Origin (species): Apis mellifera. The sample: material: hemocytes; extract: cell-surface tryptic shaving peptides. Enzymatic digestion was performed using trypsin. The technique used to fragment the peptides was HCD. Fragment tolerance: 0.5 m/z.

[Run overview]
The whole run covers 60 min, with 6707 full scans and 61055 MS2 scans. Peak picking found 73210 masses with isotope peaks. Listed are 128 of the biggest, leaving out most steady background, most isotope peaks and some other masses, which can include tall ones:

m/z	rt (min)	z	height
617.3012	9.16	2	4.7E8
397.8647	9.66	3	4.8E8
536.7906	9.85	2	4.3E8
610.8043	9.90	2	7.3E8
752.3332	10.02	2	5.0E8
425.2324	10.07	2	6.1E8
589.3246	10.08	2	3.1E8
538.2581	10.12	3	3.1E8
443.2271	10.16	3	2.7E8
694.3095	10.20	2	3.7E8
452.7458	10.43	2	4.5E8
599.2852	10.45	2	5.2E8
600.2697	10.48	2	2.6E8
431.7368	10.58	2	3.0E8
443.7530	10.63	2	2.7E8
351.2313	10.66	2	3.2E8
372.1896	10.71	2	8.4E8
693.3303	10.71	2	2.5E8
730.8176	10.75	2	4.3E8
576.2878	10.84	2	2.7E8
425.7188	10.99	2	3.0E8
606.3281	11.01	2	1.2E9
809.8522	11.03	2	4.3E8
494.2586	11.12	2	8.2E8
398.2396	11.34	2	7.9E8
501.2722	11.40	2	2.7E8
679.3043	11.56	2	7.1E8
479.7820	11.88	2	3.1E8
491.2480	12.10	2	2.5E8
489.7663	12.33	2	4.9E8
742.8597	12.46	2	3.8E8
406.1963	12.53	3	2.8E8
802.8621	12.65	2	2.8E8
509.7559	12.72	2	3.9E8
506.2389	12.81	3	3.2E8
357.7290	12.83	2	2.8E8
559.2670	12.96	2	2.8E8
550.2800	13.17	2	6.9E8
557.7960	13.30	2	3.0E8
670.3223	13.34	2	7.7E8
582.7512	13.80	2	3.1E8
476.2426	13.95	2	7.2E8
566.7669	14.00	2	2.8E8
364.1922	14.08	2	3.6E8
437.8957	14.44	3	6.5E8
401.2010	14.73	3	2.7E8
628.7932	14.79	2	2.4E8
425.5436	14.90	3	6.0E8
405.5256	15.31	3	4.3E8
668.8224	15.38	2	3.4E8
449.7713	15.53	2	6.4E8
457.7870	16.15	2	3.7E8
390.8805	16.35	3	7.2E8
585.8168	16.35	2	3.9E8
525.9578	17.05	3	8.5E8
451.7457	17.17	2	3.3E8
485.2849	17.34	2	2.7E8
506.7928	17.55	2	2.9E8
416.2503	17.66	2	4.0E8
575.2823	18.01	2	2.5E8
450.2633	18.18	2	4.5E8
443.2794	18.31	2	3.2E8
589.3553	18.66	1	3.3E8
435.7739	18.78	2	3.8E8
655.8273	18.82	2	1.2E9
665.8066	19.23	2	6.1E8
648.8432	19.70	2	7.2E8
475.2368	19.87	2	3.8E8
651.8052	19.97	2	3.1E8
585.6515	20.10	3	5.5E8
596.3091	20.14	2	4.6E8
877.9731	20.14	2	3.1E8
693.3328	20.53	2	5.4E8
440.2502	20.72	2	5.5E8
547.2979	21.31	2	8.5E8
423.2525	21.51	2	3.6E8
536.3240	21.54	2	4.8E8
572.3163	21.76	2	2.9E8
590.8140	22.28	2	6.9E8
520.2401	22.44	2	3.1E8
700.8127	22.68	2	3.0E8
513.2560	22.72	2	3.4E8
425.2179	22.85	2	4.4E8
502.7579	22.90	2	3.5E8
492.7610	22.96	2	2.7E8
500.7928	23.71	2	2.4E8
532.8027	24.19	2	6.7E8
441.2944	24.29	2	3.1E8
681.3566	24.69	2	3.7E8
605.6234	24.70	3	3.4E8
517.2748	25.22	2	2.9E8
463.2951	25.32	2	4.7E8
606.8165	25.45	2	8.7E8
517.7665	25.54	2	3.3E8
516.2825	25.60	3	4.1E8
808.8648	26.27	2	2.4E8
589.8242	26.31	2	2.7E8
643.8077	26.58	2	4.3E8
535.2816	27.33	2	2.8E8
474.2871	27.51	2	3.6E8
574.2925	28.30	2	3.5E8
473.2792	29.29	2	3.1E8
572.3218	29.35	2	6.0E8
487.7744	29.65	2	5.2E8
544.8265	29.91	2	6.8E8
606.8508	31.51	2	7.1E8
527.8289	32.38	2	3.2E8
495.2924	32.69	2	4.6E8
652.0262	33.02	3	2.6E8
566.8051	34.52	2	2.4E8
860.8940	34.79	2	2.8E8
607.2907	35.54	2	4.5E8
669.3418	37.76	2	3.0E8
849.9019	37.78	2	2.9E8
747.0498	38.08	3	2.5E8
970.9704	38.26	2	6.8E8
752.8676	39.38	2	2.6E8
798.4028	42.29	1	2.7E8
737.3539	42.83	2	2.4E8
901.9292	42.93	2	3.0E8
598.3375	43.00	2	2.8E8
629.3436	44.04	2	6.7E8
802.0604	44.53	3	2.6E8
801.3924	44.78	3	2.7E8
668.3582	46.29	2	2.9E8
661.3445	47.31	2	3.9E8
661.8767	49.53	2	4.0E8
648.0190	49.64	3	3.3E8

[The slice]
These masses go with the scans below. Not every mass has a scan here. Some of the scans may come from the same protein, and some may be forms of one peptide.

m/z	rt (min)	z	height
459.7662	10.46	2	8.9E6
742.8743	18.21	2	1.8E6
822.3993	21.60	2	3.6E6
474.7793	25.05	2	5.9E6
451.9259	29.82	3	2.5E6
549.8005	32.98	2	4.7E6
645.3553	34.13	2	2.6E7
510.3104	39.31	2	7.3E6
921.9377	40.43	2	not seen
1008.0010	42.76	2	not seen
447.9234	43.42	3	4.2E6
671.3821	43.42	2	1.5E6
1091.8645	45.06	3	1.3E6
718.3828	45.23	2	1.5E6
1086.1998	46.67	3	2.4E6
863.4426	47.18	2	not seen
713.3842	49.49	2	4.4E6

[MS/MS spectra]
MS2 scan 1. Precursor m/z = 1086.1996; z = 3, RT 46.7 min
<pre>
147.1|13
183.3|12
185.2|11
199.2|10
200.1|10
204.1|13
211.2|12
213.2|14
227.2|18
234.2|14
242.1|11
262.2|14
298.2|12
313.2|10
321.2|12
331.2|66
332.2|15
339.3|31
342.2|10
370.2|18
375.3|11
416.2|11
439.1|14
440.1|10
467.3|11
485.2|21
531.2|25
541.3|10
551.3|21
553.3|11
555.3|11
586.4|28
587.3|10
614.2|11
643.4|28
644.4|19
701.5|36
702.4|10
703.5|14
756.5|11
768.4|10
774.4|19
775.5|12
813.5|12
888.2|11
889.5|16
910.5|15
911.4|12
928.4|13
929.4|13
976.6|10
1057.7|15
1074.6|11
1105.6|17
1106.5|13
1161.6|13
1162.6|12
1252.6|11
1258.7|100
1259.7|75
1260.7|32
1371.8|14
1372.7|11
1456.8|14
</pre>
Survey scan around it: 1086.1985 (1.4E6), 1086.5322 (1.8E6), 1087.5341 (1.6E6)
Shortlist:
  KPIPDPEAQEFSTANFLLPSGQDMGPSAPSK [99%]
Matched peaks: 147.1 = y1, 234.2 = y2, 331.2 = y3, 586.4 = y6, 643.4 = y7, 774.4 = y8, 889.5 = y9, 1074.6 = y11, 1161.6 = y12, 1258.7 = y13, 1371.8 = y14, 339.3 = b3, 551.3 = b5, 976.6 = b9, 1105.6 = b10, 553.3 = b10 2+, 1252.6 = b11, 756.5 = b14 2+, 813.5 = b15 2+, 313.2 = y3-H2O, 321.2 = b3-H2O, 587.3 = y6 isotope, 775.5 = y8 isotope, 1106.5 = b10 isotope, 1162.6 = y12 isotope, 1259.7 = y13 isotope, 1372.7 = y14 isotope

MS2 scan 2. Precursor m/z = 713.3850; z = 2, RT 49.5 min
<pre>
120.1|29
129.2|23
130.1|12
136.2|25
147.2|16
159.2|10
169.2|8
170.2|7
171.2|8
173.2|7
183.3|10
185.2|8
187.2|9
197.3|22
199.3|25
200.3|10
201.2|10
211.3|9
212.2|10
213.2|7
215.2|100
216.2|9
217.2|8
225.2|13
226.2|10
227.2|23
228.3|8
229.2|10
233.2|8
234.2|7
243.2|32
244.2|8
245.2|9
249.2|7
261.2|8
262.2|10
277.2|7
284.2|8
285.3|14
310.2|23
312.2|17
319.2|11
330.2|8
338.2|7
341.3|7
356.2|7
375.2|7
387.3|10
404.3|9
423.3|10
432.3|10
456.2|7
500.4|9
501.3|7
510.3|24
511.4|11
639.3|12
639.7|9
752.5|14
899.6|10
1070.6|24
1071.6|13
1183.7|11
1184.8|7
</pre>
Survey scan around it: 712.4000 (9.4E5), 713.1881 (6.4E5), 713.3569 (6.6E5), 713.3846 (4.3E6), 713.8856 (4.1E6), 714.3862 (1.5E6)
Shortlist:
  EIIGNFIESLYK [99%]
Matched peaks: 147.2 = y1, 310.2 = y2, 423.3 = y3, 639.3 = y5, 752.5 = y6, 899.6 = y7, 1070.6 = y9, 1183.7 = y10, 243.2 = b2, 356.2 = b3, 129.2 = y1-H2O, 225.2 = b2-H2O, 338.2 = b3-H2O, 215.2 = a2, 510.3 = y4 or b5-NH3, 120.1 = F immonium, 136.2 = Y immonium, 1071.6 = y9 isotope, 1184.8 = y10 isotope

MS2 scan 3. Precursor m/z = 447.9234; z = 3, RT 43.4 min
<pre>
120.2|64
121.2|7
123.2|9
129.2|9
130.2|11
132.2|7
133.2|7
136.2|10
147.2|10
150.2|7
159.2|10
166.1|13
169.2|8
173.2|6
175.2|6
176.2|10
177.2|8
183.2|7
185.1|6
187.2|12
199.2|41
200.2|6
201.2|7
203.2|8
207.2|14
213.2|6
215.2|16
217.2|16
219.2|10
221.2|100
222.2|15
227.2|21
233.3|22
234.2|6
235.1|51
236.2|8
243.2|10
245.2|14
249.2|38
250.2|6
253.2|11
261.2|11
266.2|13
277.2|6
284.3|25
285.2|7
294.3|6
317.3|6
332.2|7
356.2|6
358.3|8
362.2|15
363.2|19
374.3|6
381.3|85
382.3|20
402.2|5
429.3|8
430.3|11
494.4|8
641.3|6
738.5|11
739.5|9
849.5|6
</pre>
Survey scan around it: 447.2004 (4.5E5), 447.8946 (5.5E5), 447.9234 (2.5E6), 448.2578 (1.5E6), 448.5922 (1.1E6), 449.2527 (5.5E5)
Shortlist:
  TFIIEPFIPHK [99%]
Matched peaks: 147.2 = y1, 284.3 = y2, 381.3 = y3, 494.4 = y4, 641.3 = y5, 738.5 = y6, 249.2 = b2, 362.2 = b3, 129.2 = y1-H2O, 266.2 = y2-H2O, 849.5 = y7-H2O, 221.2 = a2, 120.2 = F immonium, 382.3 = y3 isotope

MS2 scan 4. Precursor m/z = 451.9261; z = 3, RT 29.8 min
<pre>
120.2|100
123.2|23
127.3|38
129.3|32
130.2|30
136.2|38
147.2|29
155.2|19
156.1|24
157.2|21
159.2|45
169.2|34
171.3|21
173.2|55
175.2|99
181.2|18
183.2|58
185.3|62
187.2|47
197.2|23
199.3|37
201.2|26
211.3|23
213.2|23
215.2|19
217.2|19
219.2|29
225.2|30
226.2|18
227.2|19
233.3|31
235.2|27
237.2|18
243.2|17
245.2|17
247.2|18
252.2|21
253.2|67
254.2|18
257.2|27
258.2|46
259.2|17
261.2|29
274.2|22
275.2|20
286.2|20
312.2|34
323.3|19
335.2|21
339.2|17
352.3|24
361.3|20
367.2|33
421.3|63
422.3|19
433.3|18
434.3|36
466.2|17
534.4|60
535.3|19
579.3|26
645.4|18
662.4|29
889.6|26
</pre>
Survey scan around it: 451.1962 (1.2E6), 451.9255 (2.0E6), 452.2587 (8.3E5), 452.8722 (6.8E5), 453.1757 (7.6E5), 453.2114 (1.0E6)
Shortlist:
  LVDHNIQIFVR [98%]
Matched peaks: 175.2 = y1, 274.2 = y2, 421.3 = y3, 211.3 = y3 2+, 534.4 = y4, 662.4 = y5, 889.6 = y7, 213.2 = b2, 233.3 = b4 2+, 579.3 = b5, 257.2 = y2-NH3, 185.3 = a2, 120.2 = F immonium, 422.3 = y3 isotope, 535.3 = y4 isotope

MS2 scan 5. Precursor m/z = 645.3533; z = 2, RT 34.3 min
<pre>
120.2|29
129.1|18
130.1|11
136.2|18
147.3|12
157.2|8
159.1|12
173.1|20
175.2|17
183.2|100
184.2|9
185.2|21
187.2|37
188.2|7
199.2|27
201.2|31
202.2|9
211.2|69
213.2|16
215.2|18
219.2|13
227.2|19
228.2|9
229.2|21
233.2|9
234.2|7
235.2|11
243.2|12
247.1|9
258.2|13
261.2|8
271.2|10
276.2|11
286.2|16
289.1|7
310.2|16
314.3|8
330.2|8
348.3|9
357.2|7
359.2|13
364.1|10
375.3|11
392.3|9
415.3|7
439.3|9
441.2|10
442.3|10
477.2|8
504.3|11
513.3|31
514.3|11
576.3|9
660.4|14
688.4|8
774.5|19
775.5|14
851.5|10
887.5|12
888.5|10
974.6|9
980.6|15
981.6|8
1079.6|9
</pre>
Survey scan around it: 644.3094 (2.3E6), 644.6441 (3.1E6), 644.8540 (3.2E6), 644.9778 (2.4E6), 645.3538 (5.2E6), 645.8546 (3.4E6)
Shortlist:
  PLVEYALEVEK [99%]
Matched peaks: 147.3 = y1, 276.2 = y2, 375.3 = y3, 504.3 = y4, 688.4 = y6, 851.5 = y7, 980.6 = y8, 1079.6 = y9, 211.2 = b2, 310.2 = b3, 439.3 = b4, 129.1 = y1-H2O, 258.2 = y2-H2O, 357.2 = y3-H2O, 183.2 = a2, 136.2 = Y immonium, 981.6 = y8 isotope

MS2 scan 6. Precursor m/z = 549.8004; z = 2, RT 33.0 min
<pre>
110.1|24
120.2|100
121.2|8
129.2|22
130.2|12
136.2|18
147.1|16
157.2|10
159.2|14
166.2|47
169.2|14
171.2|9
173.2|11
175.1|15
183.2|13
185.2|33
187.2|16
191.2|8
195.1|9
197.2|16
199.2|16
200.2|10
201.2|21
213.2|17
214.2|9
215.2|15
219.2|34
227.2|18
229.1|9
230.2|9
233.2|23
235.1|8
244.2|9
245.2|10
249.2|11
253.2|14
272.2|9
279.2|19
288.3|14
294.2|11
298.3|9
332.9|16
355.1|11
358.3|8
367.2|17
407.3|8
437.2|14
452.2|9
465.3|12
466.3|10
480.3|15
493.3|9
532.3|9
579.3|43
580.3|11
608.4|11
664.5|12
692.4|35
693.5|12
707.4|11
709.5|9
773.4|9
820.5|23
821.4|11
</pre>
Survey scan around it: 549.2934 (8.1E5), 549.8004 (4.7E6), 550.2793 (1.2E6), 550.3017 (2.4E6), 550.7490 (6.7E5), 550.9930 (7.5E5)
Against scan 4, the neutral mass is about 255.17 Da lighter. Recurring here: scan 4's b2 and b5. Moved by the same mass: that scan's y3 to 166.2 (y1 here), y4 to 279.2 (y2 here), y5 to 407.3 (y3 here).
Shortlist:
  LVDHNIQIF [99%]
Matched peaks: 166.2 = y1, 279.2 = y2, 407.3 = y3, 493.3 = y8 2+, 213.2 = b2, 465.3 = b4, 579.3 = b5, 692.4 = b6, 820.5 = b7, 195.1 = b2-H2O, 185.2 = a2, 110.1 = H immonium, 120.2 = F immonium, 580.3 = b5 isotope, 693.5 = b6 isotope, 821.4 = b7 isotope

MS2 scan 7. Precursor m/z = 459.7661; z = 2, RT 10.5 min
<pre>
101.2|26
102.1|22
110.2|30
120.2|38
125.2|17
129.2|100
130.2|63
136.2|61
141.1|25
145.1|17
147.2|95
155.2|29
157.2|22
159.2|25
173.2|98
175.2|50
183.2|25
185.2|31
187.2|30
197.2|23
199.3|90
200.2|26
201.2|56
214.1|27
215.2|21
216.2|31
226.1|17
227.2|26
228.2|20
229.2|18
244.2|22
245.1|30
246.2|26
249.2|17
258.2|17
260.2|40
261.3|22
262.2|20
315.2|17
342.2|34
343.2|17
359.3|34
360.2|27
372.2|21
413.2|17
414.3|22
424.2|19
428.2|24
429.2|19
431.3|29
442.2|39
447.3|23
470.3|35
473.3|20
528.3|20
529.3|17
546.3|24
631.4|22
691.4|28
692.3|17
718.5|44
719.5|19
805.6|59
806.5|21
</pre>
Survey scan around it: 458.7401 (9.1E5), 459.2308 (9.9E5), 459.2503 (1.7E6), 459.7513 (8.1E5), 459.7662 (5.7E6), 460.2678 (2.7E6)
Shortlist:
  LSSGTNVIK [98%]
Matched peaks: 147.2 = y1, 359.3 = y3, 473.3 = y4, 631.4 = y6, 718.5 = y7, 805.6 = y8, 201.2 = b2, 129.2 = y1-H2O, 183.2 = b2-H2O, 428.2 = b5-H2O, 173.2 = a2, 260.2 = y2 or a3, 719.5 = y7 isotope, 806.5 = y8 isotope

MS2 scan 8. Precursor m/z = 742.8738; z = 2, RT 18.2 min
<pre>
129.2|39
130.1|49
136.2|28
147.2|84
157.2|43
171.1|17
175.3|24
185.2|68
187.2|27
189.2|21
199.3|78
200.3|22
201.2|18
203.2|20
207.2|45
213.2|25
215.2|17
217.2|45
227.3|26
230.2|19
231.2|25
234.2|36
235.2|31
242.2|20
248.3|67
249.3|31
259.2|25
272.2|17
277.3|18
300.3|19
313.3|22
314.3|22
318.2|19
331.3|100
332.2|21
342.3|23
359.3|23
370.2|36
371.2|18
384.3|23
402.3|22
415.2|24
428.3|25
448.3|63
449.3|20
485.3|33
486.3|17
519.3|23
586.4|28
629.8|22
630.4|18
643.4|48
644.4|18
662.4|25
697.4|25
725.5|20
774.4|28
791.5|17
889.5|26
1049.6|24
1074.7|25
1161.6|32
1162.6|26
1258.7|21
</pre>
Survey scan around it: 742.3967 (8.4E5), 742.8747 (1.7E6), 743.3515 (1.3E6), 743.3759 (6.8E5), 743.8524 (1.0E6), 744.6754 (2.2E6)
Compared with scan 1, the neutral mass is about 1771.84 Da lighter. Recurring here: that scan's y3, y6, y7, y8, y9, y11, y12 and y13.
Shortlist:
  LLPSGQDMGPSAPSK [99%]
Matched peaks: 147.2 = y1, 234.2 = y2, 331.3 = y3, 402.3 = y4, 586.4 = y6, 643.4 = y7, 774.4 = y8, 889.5 = y9, 1074.7 = y11, 1161.6 = y12, 1258.7 = y13, 629.8 = y13 2+, 227.3 = b2, 129.2 = y1-H2O, 130.1 = y1-NH3, 217.2 = y2-NH3, 314.3 = y3-NH3, 384.3 = y4-H2O, 199.3 = a2, 313.3 = y3-H2O or y7-H2O 2+, 644.4 = y7 isotope, 1162.6 = y12 isotope

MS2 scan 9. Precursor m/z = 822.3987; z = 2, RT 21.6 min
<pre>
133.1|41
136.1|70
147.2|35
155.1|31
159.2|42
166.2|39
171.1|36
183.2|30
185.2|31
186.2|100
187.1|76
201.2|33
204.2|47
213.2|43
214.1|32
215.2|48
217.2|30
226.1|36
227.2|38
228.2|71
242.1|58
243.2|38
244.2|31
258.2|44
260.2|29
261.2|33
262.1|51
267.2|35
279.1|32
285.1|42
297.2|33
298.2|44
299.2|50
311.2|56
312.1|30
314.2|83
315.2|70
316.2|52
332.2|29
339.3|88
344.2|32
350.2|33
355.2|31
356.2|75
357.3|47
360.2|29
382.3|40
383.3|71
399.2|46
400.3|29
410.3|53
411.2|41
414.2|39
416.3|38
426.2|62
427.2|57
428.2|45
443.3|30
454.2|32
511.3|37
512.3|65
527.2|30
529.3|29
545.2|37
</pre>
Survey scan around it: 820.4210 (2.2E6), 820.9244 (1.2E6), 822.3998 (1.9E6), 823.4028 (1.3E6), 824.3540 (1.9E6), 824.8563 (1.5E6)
Shortlist: unknown

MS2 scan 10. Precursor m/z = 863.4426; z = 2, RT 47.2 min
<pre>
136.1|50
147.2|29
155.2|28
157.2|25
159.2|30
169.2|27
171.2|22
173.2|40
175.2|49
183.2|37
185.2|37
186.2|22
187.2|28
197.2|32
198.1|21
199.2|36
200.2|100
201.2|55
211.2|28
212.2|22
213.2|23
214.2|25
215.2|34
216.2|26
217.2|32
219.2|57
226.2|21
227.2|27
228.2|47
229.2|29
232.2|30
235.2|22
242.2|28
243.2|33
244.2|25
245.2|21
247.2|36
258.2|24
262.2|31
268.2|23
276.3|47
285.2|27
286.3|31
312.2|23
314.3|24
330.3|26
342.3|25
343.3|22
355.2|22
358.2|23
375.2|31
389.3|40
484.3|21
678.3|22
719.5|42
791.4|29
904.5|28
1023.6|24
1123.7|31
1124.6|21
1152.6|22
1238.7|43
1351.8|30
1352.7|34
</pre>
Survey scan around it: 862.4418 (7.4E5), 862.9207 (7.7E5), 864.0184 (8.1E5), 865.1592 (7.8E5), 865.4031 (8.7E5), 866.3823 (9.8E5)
Shortlist:
  VFQLDTSTDAFNVLR [95%]
Matched peaks: 175.2 = y1, 719.5 = y6, 1123.7 = y10, 1238.7 = y11, 1351.8 = y12, 247.2 = b2, 375.2 = b3, 791.4 = b7, 157.2 = y1-H2O, 484.3 = y4-NH3, 358.2 = b3-NH3, 219.2 = a2, 1124.6 = y10 isotope

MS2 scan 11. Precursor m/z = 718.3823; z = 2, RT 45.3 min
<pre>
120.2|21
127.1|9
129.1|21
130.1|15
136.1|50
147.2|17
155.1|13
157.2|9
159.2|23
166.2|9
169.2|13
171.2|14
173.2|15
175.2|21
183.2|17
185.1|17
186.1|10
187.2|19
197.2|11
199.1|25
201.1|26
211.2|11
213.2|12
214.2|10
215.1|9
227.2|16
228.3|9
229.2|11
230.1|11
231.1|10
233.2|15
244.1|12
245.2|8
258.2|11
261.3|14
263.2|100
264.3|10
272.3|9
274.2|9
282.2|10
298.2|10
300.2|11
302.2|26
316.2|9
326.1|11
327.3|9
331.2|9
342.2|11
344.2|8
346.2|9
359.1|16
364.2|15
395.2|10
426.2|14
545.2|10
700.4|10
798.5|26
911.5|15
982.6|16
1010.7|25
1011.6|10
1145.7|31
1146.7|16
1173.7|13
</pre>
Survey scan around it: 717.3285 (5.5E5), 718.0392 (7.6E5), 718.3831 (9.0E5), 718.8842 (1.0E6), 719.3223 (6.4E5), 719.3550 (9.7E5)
Shortlist:
  RSEPSVAAIVYPF [99%]
Matched peaks: 166.2 = y1, 263.2 = y2, 426.2 = y3, 244.1 = b2, 798.5 = b8, 911.5 = b9, 1010.7 = b10, 1173.7 = b11, 227.2 = b2-NH3, 129.1 = a1, 1145.7 = a11, 120.2 = F immonium, 136.1 = Y immonium, 1011.6 = b10 isotope

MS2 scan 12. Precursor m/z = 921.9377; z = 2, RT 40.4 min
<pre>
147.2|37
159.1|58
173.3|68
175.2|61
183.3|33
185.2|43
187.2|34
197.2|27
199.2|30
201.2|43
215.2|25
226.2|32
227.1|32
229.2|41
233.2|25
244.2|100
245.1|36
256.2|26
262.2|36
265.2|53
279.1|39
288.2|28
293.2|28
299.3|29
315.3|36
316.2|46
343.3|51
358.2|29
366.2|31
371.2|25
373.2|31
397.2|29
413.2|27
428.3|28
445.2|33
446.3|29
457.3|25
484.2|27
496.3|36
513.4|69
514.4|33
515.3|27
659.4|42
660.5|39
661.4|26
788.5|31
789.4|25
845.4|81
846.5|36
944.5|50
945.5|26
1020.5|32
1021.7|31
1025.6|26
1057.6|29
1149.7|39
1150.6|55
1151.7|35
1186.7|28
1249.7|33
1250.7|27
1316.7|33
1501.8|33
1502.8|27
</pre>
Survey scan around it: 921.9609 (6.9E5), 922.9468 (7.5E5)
Shortlist:
  SAYDSAVETMQFPQIR [90%]
Matched peaks: 175.2 = y1, 288.2 = y2, 513.4 = y4, 788.5 = y6, 1020.5 = y8, 1149.7 = y9, 159.1 = b2

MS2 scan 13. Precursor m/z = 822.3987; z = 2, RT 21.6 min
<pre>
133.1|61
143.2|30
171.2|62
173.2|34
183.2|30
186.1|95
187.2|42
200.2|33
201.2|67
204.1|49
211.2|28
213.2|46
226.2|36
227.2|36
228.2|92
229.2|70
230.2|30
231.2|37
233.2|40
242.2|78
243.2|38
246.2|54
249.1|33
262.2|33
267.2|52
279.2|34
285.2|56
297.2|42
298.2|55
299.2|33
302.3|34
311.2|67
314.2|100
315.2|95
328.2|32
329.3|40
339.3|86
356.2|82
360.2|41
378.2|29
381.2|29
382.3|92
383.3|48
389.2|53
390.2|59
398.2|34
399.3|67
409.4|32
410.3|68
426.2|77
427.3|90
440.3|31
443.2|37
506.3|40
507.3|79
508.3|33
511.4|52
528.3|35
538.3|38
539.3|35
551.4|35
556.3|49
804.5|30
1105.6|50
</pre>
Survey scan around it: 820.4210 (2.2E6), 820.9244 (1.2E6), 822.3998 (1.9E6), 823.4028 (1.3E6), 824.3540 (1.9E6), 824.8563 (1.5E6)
Compared with scan 1, this peptide measures about 1612.79 Da lighter. The peaks in common include scan 1's b3, b5 and b10.
Shortlist:
  KPIPDPEAQEFSTAN [80%]
Matched peaks: 133.1 = y1, 204.1 = y2, 226.2 = b2, 339.3 = b3, 551.4 = b5, 1105.6 = b10, 186.1 = y2-H2O, 311.2 = a3

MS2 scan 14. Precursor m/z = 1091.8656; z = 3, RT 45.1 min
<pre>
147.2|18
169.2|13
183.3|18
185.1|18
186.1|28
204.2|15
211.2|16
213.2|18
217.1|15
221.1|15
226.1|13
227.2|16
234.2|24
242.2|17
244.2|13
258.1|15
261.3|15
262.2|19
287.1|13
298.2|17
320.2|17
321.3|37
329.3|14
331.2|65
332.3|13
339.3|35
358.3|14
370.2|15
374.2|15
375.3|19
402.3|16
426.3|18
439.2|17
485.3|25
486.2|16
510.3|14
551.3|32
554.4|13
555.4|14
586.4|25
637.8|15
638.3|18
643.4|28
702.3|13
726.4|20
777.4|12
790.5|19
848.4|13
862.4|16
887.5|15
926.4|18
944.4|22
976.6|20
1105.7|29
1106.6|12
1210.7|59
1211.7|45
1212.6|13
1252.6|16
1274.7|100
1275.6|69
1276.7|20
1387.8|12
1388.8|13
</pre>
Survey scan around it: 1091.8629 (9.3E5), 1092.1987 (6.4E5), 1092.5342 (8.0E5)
Shortlist:
  KPIPDPEAQEFSTANFLLPSGQDM[Oxidation]GPSAPSK selected as M+1 [98%]
Matched peaks: 147.2 = y1, 234.2 = y2, 331.2 = y3, 402.3 = y4, 586.4 = y6, 643.4 = y7, 790.5 = y8, 1274.7 = y13, 1387.8 = y14, 226.1 = b2, 339.3 = b3, 551.3 = b5, 777.4 = b7, 848.4 = b8, 976.6 = b9, 1105.7 = b10, 1252.6 = b11, 217.1 = y2-NH3, 321.3 = b3-H2O, 1106.6 = b10 isotope, 1275.6 = y13 isotope, 1388.8 = y14 isotope

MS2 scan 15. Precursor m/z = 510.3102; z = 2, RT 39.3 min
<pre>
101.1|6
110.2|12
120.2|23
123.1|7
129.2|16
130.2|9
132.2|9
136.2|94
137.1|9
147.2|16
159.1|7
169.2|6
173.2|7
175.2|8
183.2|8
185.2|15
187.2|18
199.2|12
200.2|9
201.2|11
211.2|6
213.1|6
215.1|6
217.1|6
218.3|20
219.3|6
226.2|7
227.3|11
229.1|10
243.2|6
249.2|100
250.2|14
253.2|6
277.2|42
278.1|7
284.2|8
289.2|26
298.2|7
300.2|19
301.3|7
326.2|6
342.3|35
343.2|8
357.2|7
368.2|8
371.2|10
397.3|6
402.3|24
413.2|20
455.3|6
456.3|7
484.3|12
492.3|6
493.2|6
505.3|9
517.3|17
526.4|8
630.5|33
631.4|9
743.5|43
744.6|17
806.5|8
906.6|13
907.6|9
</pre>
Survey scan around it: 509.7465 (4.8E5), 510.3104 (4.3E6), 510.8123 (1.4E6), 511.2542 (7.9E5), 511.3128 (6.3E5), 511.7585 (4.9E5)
Shortlist:
  IYILDLAAK [99%]
Matched peaks: 147.2 = y1, 218.3 = y2, 289.2 = y3, 402.3 = y4, 517.3 = y5, 630.5 = y6, 743.5 = y7, 906.6 = y8, 277.2 = b2, 129.2 = y1-H2O, 201.2 = y2-NH3, 249.2 = a2, 136.2 = Y immonium, 631.4 = y6 isotope, 744.6 = y7 isotope, 907.6 = y8 isotope

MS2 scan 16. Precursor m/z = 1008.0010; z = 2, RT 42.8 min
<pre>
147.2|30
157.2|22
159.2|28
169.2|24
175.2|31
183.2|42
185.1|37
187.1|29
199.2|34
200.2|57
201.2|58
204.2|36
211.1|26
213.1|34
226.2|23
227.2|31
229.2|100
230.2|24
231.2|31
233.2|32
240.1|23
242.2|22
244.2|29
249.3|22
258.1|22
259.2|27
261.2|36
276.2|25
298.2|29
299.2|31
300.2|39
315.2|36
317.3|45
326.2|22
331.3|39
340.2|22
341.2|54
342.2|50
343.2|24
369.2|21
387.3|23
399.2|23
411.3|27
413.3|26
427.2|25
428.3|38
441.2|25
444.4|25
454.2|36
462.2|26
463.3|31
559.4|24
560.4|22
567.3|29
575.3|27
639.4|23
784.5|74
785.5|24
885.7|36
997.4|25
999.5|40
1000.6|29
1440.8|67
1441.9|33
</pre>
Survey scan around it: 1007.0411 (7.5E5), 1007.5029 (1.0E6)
Shortlist:
  LDAQFPDEVDTPQDILAK [99%]
Matched peaks: 147.2 = y1, 331.3 = y3, 444.4 = y4, 559.4 = y5, 784.5 = y7, 885.7 = y8, 1000.6 = y9, 1440.8 = y13, 229.2 = b2, 300.2 = b3, 428.3 = b4, 575.3 = b5, 200.2 = y2-H2O, 211.1 = b2-H2O, 411.3 = b4-NH3, 201.2 = a2, 785.5 = y7 isotope, 1441.9 = y13 isotope

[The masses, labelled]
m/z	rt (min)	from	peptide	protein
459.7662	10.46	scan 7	LSSGTNVIK	ATP-citrate synthase (A0A7M7GSA8)
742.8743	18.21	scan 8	LLPSGQDMGPSAPSK	ATP-citrate synthase (A0A7M7GSA8)
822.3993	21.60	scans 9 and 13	KPIPDPEAQEFSTAN (uncertain)	ATP-citrate synthase (A0A7M7GSA8), if the peptide is right
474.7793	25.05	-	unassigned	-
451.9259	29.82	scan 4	LVDHNIQIFVR	ATP-citrate synthase (A0A7M7GSA8)
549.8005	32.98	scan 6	LVDHNIQIF	ATP-citrate synthase (A0A7M7GSA8)
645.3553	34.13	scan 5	PLVEYALEVEK	ATP-citrate synthase (A0A7M7GSA8)
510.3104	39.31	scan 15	IYILDLAAK	ATP-citrate synthase (A0A7M7GSA8)
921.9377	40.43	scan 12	SAYDSAVETMQFPQIR	ATP-citrate synthase (A0A7M7GSA8)
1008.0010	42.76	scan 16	LDAQFPDEVDTPQDILAK	Pre-rRNA-processing protein TSR1 homolog (A0A7M7TFX2)
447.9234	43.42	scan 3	TFIIEPFIPHK	ATP-citrate synthase (A0A7M7GSA8)
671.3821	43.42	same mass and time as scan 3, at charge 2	TFIIEPFIPHK	ATP-citrate synthase (A0A7M7GSA8)
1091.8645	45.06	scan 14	KPIPDPEAQEFSTANFLLPSGQDM[Oxidation]GPSAPSK selected as M+1	ATP-citrate synthase (A0A7M7GSA8)
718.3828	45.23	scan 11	RSEPSVAAIVYPF	ATP-citrate synthase (A0A7M7GSA8)
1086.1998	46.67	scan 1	KPIPDPEAQEFSTANFLLPSGQDMGPSAPSK	ATP-citrate synthase (A0A7M7GSA8)
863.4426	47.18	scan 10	VFQLDTSTDAFNVLR	Pre-rRNA-processing protein TSR1 homolog (A0A7M7TFX2)
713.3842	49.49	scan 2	EIIGNFIESLYK	ATP-citrate synthase (A0A7M7GSA8)

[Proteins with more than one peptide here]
- Scans 1, 2, 3, 4, 5, 6, 7, 8, 11, 12, 14 and 15: 11 peptides of ATP-citrate synthase (550686, A0A7M7GSA8). These scans cover residues 19-27, 103-113, 179-190, 212-220, 368-378, 422-452, 507-519, 563-578 and 988-998 of its 1086 residues. Scan 13 may belong here too.
- Scans 10 and 16: 2 peptides of Pre-rRNA-processing protein TSR1 homolog (LOC551781, A0A7M7TFX2). These scans cover residues 232-246 and 477-494 of its 794 residues.